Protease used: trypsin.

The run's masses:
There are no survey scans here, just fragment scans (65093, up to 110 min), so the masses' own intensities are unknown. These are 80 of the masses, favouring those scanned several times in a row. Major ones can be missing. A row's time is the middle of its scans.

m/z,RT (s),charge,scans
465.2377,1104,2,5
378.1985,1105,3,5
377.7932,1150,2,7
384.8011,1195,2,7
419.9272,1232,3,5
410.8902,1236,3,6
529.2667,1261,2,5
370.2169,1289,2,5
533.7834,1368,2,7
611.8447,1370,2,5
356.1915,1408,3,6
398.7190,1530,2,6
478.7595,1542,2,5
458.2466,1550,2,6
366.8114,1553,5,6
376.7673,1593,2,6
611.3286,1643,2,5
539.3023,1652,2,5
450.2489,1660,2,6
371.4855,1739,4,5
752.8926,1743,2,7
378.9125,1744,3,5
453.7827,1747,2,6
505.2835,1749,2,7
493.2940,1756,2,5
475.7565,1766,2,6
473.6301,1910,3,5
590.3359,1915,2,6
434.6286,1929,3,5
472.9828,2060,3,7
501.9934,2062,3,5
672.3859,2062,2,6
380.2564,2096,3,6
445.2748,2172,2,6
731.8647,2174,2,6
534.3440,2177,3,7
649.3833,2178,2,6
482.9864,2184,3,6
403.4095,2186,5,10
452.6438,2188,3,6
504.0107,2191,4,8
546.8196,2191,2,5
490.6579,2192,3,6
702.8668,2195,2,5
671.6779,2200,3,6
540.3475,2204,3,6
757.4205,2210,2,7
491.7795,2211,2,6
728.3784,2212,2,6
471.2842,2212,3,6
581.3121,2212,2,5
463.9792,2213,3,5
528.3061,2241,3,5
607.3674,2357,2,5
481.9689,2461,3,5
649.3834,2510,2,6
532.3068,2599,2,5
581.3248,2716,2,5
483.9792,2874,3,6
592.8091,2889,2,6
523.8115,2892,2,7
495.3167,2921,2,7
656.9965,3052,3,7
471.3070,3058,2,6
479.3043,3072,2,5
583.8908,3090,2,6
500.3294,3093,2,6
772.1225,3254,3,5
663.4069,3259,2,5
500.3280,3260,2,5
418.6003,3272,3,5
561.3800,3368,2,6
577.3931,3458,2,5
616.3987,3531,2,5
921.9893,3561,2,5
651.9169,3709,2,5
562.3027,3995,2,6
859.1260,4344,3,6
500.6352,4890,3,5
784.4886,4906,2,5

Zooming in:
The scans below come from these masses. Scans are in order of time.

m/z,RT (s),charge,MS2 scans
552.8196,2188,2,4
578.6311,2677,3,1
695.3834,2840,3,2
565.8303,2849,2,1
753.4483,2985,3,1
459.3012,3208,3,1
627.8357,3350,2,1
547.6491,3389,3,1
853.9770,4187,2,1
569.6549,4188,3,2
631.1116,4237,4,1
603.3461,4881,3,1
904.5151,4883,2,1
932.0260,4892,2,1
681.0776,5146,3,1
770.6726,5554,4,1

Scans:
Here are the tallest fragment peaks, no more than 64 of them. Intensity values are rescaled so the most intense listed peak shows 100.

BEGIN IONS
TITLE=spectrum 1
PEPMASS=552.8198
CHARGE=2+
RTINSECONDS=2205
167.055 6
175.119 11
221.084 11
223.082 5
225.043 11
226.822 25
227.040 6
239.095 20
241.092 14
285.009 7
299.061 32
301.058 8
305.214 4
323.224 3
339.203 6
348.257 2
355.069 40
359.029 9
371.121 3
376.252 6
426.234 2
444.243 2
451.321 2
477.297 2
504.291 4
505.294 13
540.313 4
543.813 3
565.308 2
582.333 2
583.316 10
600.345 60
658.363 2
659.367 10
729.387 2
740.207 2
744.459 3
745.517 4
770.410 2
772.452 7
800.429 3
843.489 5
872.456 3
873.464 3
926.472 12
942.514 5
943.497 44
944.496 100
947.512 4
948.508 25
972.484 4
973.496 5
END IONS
Top hit: [TMTpro]-AEPGLASR 99%
Fragment ions:
- y1, 175.119
- cleaved tag, 305.214
- int PGLA, 339.203
- a1, 348.257
- b1, 376.252
- int PGLAS, 426.234
- a2, 477.297
- b2, 505.294
- precursor-H2O 2+, 543.813
- y6-H2O, 582.333
- y6-NH3, 583.316
- y6, 600.345
- b4, 659.367
- y7, 729.387
- a5, 744.459
- b5, 772.452
- b6, 843.489

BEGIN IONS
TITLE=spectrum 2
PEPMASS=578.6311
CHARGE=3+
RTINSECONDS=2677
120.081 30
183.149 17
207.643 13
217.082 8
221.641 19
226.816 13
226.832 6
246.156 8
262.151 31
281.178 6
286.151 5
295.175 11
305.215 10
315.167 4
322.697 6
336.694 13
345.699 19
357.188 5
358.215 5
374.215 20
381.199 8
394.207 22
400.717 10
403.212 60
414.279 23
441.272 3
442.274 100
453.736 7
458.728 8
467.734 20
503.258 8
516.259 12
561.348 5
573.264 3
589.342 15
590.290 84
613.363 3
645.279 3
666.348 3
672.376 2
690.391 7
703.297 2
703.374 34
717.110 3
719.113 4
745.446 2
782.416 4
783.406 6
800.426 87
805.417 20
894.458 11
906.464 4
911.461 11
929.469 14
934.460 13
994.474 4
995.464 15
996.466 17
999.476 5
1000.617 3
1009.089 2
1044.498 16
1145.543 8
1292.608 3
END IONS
Top hit: [TMTpro]-HFTDEPISEAQR 99%
Fragment ions:
- imm. F, 120.081
- int TD, 217.082
- b1 2+, 221.641
- y2-NH3, 286.151
- b2 2+, 295.175
- cleaved tag, 305.215
- b3-H2O 2+, 336.694
- b3 2+, 345.699
- y3-NH3, 357.188
- y3, 374.215
- b4-H2O 2+, 394.207
- y7 2+, 400.717
- b4 2+, 403.212
- a1, 414.279
- b1, 442.274
- b5-H2O 2+, 458.728
- b5 2+, 467.734
- y4, 503.258
- b6 2+, 516.259
- a2, 561.348
- b2, 589.342
- y5, 590.290
- b3-H2O, 672.376
- b3, 690.391
- y6, 703.374
- y7-H2O, 782.416
- y7-NH3, 783.406
- y7, 800.426
- b4, 805.417
- a5, 906.464
- y8-H2O, 911.461
- y8, 929.469
- b5, 934.460
- y9, 1044.498
- y10, 1145.543
- y11, 1292.608

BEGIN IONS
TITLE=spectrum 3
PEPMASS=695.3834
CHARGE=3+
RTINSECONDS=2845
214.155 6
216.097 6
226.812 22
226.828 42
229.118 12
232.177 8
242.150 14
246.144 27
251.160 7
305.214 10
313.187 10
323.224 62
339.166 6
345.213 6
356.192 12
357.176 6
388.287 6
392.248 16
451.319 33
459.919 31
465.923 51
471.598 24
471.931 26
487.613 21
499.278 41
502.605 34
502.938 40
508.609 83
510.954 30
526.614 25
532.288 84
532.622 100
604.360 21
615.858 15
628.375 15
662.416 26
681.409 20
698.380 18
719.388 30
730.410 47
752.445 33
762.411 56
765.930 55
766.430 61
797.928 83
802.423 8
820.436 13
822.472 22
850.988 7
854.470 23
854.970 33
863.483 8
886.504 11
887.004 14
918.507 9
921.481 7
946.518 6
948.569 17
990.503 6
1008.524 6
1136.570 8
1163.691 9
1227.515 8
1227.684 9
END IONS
Top hit: [TMTpro]-EAVDTTSQPVATEK[TMTpro] 90%
Fragment ions:
- cleaved tag, 305.214
- y1, 451.319
- b3, 604.360
- y3, 681.409
- b4, 719.388
- y4, 752.445
- b5-H2O, 802.423
- b5, 820.436
- b6, 921.481
- y6, 948.569
- b7-H2O, 990.503
- b7, 1008.524
- b8, 1136.570

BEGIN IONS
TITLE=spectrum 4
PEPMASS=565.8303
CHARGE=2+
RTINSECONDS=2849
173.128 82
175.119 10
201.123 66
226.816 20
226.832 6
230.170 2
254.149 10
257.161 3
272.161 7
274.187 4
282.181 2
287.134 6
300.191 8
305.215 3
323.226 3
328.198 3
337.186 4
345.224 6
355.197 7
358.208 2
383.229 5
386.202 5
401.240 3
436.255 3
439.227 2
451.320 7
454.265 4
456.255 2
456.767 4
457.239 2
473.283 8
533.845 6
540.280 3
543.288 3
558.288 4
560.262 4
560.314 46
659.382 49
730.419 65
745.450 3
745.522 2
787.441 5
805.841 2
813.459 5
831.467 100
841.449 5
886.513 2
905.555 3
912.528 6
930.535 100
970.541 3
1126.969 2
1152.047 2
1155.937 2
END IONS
Top hit: TVVTAVSQAVR 99%
Fragment ions:
- a2, 173.128
- y1, 175.119
- b2, 201.123
- int VTA-H2O, 254.149
- y2-NH3, 257.161
- int VTA, 272.161
- y2, 274.187
- b3-H2O, 282.181
- int SQA, 287.134
- b3, 300.191
- y3-NH3, 328.198
- y3, 345.224
- b4-H2O, 383.229
- int AVSQ, 386.202
- b4, 401.240
- b5-H2O, 454.265
- y4-NH3, 456.255
- y9-H2O 2+, 456.767
- y4, 473.283
- y5-NH3, 543.288
- y5, 560.314
- y6, 659.382
- y7, 730.419
- y8-H2O, 813.459
- y8, 831.467
- y9-H2O, 912.528
- y9, 930.535

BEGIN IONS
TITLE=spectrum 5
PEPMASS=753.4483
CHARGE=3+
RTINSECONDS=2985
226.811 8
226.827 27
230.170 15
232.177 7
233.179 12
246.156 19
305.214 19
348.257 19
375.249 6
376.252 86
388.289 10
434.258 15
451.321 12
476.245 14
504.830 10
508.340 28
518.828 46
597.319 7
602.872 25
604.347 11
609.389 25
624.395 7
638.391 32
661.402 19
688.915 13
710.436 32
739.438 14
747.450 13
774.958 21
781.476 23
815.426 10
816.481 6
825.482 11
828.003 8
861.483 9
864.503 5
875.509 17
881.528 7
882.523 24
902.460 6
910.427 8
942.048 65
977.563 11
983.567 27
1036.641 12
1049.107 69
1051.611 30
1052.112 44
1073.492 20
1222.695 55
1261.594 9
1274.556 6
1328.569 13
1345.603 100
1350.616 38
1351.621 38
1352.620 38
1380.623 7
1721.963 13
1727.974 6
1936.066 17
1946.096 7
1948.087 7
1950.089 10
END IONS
Top hit: [TMTpro]-APMK[TMTpro]PAATTATTGK[TMTpro] 99%
Fragment ions:
- cleaved tag, 305.214
- a1, 348.257
- b1, 376.252
- y1, 451.321
- y2, 508.340
- b4 2+, 518.828
- b6 2+, 602.872
- b3, 604.347
- y3, 609.389
- b7 2+, 638.391
- int PMK[TMTpro], 661.402
- b8 2+, 688.915
- y4, 710.436
- b9 2+, 739.438
- precursor-H2O 3+, 747.450
- b10 2+, 774.958
- y5, 781.476
- b11-H2O 2+, 816.481
- b11 2+, 825.482
- y11 2+, 828.003
- y6, 882.523
- y13 2+, 942.048
- y7, 983.567
- b4, 1036.641
- y10, 1222.695
Likely interfering peptide: [TMTpro]-EYFASETEAR, 2+, precursor 753.87. Ions: y2 246.156, y4 476.245, b2 597.319, b4 815.426, b5 902.460, y8 910.427, y9 1073.492, b8 1261.594

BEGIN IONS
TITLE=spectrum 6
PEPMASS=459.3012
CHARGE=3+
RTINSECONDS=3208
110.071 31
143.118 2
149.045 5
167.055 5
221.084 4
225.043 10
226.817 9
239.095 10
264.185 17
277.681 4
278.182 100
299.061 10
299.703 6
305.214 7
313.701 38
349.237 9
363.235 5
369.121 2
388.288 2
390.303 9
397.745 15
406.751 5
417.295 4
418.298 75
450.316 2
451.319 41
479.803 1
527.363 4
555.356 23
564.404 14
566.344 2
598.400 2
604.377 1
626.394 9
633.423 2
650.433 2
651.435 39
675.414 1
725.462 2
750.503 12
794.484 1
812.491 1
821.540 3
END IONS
Top hit: [TMTpro]-IHAVSIK[TMTpro] 99%
Fragment ions:
- imm. H, 110.071
- b2 2+, 278.182
- cleaved tag, 305.214
- b3 2+, 313.701
- b4 2+, 363.235
- a1, 390.303
- b5-H2O 2+, 397.745
- b5 2+, 406.751
- b1, 418.298
- y1, 451.319
- y6 2+, 479.803
- a2, 527.363
- b2, 555.356
- y2, 564.404
- a3, 598.400
- b3, 626.394
- y3-H2O, 633.423
- y3, 651.435
- b4, 725.462
- y4, 750.503
- b5-H2O, 794.484
- b5, 812.491
- y5, 821.540

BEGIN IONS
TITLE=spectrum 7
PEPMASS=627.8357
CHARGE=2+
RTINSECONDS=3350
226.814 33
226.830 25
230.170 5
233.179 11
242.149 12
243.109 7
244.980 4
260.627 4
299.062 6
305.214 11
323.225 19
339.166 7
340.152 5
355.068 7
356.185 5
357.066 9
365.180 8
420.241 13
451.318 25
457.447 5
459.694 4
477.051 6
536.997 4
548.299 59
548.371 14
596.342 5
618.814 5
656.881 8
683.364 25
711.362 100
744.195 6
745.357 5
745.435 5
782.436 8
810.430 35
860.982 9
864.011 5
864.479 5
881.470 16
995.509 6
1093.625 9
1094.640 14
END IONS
Top hit: [TMTpro]-DQYVANQI 98%
Fragment ions:
- y2-H2O, 242.149
- int NQ, 243.109
- cleaved tag, 305.214
- b1, 420.241
- b2, 548.299
- a3, 683.364
- b3, 711.362
- a4, 782.436
- b4, 810.430
- b5, 881.470
- b6, 995.509

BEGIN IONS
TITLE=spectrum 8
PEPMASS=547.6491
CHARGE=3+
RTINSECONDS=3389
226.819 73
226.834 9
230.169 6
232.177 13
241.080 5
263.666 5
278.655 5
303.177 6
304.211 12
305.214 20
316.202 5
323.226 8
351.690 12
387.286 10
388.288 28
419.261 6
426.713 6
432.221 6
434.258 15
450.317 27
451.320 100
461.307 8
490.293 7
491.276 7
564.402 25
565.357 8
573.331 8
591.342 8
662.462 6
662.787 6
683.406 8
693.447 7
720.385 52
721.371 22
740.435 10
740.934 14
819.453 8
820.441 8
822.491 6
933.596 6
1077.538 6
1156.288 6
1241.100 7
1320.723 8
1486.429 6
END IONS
Top hit: [TMTpro]-NATEVEQ[Deamidated]LK[TMTpro] 99%
Fragment ions:
- cleaved tag, 305.214
- b1, 419.261
- y1, 451.320
- b2, 490.293
- y2, 564.402
- b3-H2O, 573.331
- b3, 591.342
- y3, 693.447
- b4, 720.385
- b5, 819.453
- y4, 822.491
- b7, 1077.538

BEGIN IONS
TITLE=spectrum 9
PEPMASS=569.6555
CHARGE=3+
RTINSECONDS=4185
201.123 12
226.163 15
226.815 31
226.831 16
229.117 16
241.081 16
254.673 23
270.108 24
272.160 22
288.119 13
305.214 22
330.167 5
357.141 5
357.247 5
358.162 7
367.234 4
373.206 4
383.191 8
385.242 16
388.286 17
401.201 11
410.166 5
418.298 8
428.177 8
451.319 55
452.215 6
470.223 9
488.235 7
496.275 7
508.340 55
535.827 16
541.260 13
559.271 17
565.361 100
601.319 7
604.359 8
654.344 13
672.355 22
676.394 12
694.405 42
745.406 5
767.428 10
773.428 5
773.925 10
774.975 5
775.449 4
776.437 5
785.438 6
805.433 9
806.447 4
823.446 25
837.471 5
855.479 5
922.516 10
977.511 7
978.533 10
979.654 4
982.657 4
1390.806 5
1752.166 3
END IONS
Top hit: ASEISALIVEEGGK[TMTpro] 99%
Fragment ions:
- int IS, 201.123
- y1 2+, 226.163
- int VE, 229.117
- y2 2+, 254.673
- b3-H2O, 270.108
- int ISA, 272.160
- b3, 288.119
- cleaved tag, 305.214
- int SEI, 330.167
- int VEE, 358.162
- a4, 373.206
- b4-H2O, 383.191
- int ISAL, 385.242
- b4, 401.201
- y1, 451.319
- b5-H2O, 470.223
- b5, 488.235
- y2, 508.340
- b6-H2O, 541.260
- b6, 559.271
- y3, 565.361
- b7-H2O, 654.344
- b7, 672.355
- y4-H2O, 676.394
- y4, 694.405
- b8-H2O, 767.428
- b8, 785.438
- y5-H2O, 805.433
- y5, 823.446
- y6, 922.516

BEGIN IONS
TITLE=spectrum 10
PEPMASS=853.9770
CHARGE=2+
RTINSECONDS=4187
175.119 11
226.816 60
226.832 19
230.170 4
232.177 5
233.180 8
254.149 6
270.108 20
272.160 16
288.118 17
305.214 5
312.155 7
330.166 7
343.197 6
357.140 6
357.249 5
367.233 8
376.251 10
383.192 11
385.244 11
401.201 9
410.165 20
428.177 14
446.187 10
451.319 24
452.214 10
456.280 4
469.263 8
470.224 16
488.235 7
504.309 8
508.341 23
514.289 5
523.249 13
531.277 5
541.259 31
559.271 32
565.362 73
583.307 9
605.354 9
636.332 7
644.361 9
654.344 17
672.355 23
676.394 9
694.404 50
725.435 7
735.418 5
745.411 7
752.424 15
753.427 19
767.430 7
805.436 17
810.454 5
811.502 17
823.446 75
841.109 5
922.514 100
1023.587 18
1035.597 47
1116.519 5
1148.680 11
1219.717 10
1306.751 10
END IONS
The same neutral mass as scan 9, at another charge and at about the same time. The peaks in common include scan 9's b6, b7, y1, y2, y3, y4, y5 and y6.
Top hit: ASEISALIVEEGGK[TMTpro] 99%
Fragment ions:
- int ISA-H2O, 254.149
- b3-H2O, 270.108
- int ISA, 272.160
- b3, 288.118
- cleaved tag, 305.214
- int SEI-H2O, 312.155
- int SEI, 330.166
- b4-H2O, 383.192
- int ISAL, 385.244
- b4, 401.201
- y1, 451.319
- b5-H2O, 470.224
- b5, 488.235
- y2, 508.341
- a6, 531.277
- b6-H2O, 541.259
- b6, 559.271
- y3, 565.362
- a7, 644.361
- b7-H2O, 654.344
- b7, 672.355
- y4-H2O, 676.394
- y4, 694.404
- b8-H2O, 767.430
- y5-H2O, 805.436
- y5, 823.446
- y6, 922.514
- y7, 1035.597
- y8, 1148.680
- y9, 1219.717
- y10, 1306.751

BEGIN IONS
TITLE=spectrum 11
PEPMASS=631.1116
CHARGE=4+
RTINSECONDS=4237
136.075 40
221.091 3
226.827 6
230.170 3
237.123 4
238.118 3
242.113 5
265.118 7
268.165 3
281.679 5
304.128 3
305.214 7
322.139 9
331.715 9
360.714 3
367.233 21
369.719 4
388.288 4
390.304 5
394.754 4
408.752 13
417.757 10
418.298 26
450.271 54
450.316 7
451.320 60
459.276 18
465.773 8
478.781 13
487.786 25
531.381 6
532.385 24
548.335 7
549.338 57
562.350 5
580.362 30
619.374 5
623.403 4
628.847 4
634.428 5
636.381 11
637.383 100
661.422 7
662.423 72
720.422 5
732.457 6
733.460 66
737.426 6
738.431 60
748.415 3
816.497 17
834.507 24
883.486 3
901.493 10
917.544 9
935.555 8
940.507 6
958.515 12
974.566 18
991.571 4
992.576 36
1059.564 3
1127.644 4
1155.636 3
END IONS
Top hit: [TMTpro]-GHK[TMTpro]IMIATTGYTGEK[TMTpro] with an M+2 precursor 90%
Fragment ions:
- imm. Y, 136.075
- y2-H2O 2+, 281.679
- int TGY-H2O, 304.128
- cleaved tag, 305.214
- int TGY, 322.139
- y4-H2O 2+, 360.714
- y4 2+, 369.719
- y1, 451.320
- y2-H2O, 562.350
- y2, 580.362
- y3-H2O, 619.374
- y3, 637.383
- y4-H2O, 720.422
- y4, 738.431
- y5-H2O, 883.486
- y5, 901.493
- y6-H2O, 940.507
- y6, 958.515
- y7, 1059.564

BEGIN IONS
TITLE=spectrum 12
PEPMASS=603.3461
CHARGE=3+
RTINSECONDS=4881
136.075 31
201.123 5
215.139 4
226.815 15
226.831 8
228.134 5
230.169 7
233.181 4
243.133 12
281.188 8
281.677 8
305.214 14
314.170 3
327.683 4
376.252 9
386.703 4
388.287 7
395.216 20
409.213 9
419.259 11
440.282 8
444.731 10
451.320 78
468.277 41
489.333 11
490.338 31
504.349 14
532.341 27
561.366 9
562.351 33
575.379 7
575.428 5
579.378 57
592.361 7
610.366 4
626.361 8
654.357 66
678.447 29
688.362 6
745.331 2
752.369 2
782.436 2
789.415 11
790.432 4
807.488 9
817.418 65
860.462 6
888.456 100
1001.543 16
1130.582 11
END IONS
Top hit: [TMTpro]-YWYALEVQK[TMTpro] 99%
Fragment ions:
- imm. Y, 136.075
- int LE-CO, 215.139
- int VQ, 228.134
- int LE, 243.133
- y2-NH3 2+, 281.677
- cleaved tag, 305.214
- int ALE, 314.170
- a1, 440.282
- y1, 451.320
- b1, 468.277
- y2-H2O, 561.366
- y2-NH3, 562.351
- y2, 579.378
- a2, 626.361
- b2, 654.357
- y3, 678.447
- y4, 807.488
- b3, 817.418
- a4, 860.462
- b4, 888.456
- b5, 1001.543
- b6, 1130.582

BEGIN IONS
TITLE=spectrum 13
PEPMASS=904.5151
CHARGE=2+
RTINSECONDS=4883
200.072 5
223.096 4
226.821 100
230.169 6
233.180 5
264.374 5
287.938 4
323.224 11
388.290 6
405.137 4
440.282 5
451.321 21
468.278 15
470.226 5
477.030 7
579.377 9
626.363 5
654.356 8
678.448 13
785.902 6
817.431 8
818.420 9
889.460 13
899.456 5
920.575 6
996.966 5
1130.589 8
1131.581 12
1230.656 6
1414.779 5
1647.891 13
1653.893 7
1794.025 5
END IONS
The same neutral mass as scan 12, in a different charge state and at about the same time. Shared peaks include that scan's b1, b2, b6, y1, y2 and y3.
Top hit: [TMTpro]-YWYALEVQK[TMTpro] 99%
Fragment ions:
- a1, 440.282
- y1, 451.321
- b1, 468.278
- y2, 579.377
- a2, 626.363
- b2, 654.356
- y3, 678.448
- y5, 920.575
- b6, 1130.589

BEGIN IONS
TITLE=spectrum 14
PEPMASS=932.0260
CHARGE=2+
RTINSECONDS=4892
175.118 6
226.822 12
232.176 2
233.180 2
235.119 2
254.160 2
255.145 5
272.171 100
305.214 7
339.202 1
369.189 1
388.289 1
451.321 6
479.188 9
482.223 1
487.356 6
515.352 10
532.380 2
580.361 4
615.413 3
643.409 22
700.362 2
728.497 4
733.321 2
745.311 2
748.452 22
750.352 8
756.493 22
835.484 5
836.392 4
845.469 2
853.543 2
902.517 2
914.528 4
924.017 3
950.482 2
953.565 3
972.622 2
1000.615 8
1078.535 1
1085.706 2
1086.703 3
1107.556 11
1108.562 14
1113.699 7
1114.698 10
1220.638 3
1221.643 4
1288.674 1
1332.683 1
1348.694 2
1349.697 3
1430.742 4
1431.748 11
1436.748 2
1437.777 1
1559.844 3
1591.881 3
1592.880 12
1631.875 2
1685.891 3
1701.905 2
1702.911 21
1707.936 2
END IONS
Top hit: [TMTpro]-PIQLPFIPHEDPR 99%
Fragment ions:
- y1, 175.118
- int PH, 235.119
- y2-H2O, 254.160
- y2-NH3, 255.145
- y2, 272.171
- cleaved tag, 305.214
- int QLP, 339.202
- y3-H2O, 369.189
- int PHED, 479.188
- a2, 487.356
- b2, 515.352
- a3, 615.413
- b3, 643.409
- a4, 728.497
- y6-NH3, 733.321
- y6, 750.352
- b4, 756.493
- b5, 853.543
- a6, 972.622
- b6, 1000.615
- a7, 1085.706
- y9, 1107.556
- y9 M+1, 1108.562
- b7, 1113.699
- b7 M+1, 1114.698
- y10, 1220.638
- y10 M+1, 1221.643
- y11, 1348.694
- y11 M+1, 1349.697
- b11, 1591.881

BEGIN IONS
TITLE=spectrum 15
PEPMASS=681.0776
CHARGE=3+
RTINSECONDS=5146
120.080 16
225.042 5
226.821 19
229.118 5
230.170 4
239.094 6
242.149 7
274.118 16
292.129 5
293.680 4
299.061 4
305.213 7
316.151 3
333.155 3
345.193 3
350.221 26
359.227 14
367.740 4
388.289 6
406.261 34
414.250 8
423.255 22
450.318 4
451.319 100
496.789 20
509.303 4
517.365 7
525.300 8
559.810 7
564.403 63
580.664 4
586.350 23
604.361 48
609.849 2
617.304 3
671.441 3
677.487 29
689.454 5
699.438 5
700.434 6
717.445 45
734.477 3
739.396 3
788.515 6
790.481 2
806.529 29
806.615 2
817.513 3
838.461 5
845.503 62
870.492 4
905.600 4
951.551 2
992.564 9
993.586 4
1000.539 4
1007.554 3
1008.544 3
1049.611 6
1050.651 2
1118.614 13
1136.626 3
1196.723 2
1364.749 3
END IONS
Top hit: [TMTpro]-TPTLQFGSVELLK[TMTpro] 99%
Fragment ions:
- imm. F, 120.080
- int VE, 229.118
- int LQ, 242.149
- int FGS-H2O, 274.118
- int FGS, 292.129
- cleaved tag, 305.213
- int SVE, 316.151
- int QFG, 333.155
- b1, 406.261
- y1, 451.319
- y2, 564.403
- b3-H2O, 586.350
- b3, 604.361
- y3, 677.487
- a4, 689.454
- b4-H2O, 699.438
- b4, 717.445
- y4-H2O, 788.515
- y4, 806.529
- a5, 817.513
- b5, 845.503
- y5, 905.600
- b6, 992.564
- b8-H2O, 1118.614
- b8, 1136.626
- y8, 1196.723

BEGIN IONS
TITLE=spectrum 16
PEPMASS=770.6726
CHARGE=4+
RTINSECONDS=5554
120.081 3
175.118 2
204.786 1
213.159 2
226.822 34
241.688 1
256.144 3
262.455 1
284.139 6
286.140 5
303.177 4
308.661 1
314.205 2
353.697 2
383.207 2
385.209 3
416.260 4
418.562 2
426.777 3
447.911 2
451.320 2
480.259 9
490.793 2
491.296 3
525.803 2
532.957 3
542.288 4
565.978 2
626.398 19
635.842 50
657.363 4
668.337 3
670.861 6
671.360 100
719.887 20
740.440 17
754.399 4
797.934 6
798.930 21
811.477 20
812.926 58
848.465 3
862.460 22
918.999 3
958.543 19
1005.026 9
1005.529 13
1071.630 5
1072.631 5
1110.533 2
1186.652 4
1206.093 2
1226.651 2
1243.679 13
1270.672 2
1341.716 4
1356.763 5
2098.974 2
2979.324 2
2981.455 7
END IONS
Top hit: [TMTpro]-K[TMTpro]DESSDAPWVLGDLFANPLLQR 99%
Fragment ions:
- imm. F, 120.081
- y1, 175.118
- int VL, 213.159
- int PW-CO, 256.144
- int PW, 284.139
- int LGD, 286.140
- y2, 303.177
- int PWV, 383.207
- int VLGD, 385.209
- y3, 416.260
- b2 2+, 426.777
- b3 2+, 491.296
- b4-H2O 2+, 525.803
- y5, 626.398
- b6 2+, 635.842
- int PWVLGD, 668.337
- b7 2+, 671.360
- b8 2+, 719.887
- y6, 740.440
- y7, 811.477
- b9 2+, 812.926
- b10 2+, 862.460
- b11 2+, 918.999
- y8, 958.543
- b13 2+, 1005.026
- b13 2+ M+1, 1005.529
- y9, 1071.630
- y9 M+1, 1072.631
- y10, 1186.652
- y11-NH3, 1226.651
- y11, 1243.679
- b6, 1270.672
- b7, 1341.716
- y12, 1356.763

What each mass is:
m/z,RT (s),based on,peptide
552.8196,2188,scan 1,[TMTpro]-AEPGLASR
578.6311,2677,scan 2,[TMTpro]-HFTDEPISEAQR
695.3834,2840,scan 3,[TMTpro]-EAVDTTSQPVATEK[TMTpro]
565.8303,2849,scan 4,TVVTAVSQAVR
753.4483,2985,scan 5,[TMTpro]-APMK[TMTpro]PAATTATTGK[TMTpro]
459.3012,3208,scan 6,[TMTpro]-IHAVSIK[TMTpro]
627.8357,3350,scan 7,[TMTpro]-DQYVANQI
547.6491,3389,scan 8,[TMTpro]-NATEVEQ[Deamidated]LK[TMTpro]
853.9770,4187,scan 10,ASEISALIVEEGGK[TMTpro]
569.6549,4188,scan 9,ASEISALIVEEGGK[TMTpro]
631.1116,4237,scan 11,[TMTpro]-GHK[TMTpro]IMIATTGYTGEK[TMTpro] with an M+2 precursor
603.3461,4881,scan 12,[TMTpro]-YWYALEVQK[TMTpro]
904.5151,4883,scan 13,[TMTpro]-YWYALEVQK[TMTpro]
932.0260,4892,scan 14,[TMTpro]-PIQLPFIPHEDPR
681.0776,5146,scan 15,[TMTpro]-TPTLQFGSVELLK[TMTpro]
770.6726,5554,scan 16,[TMTpro]-K[TMTpro]DESSDAPWVLGDLFANPLLQR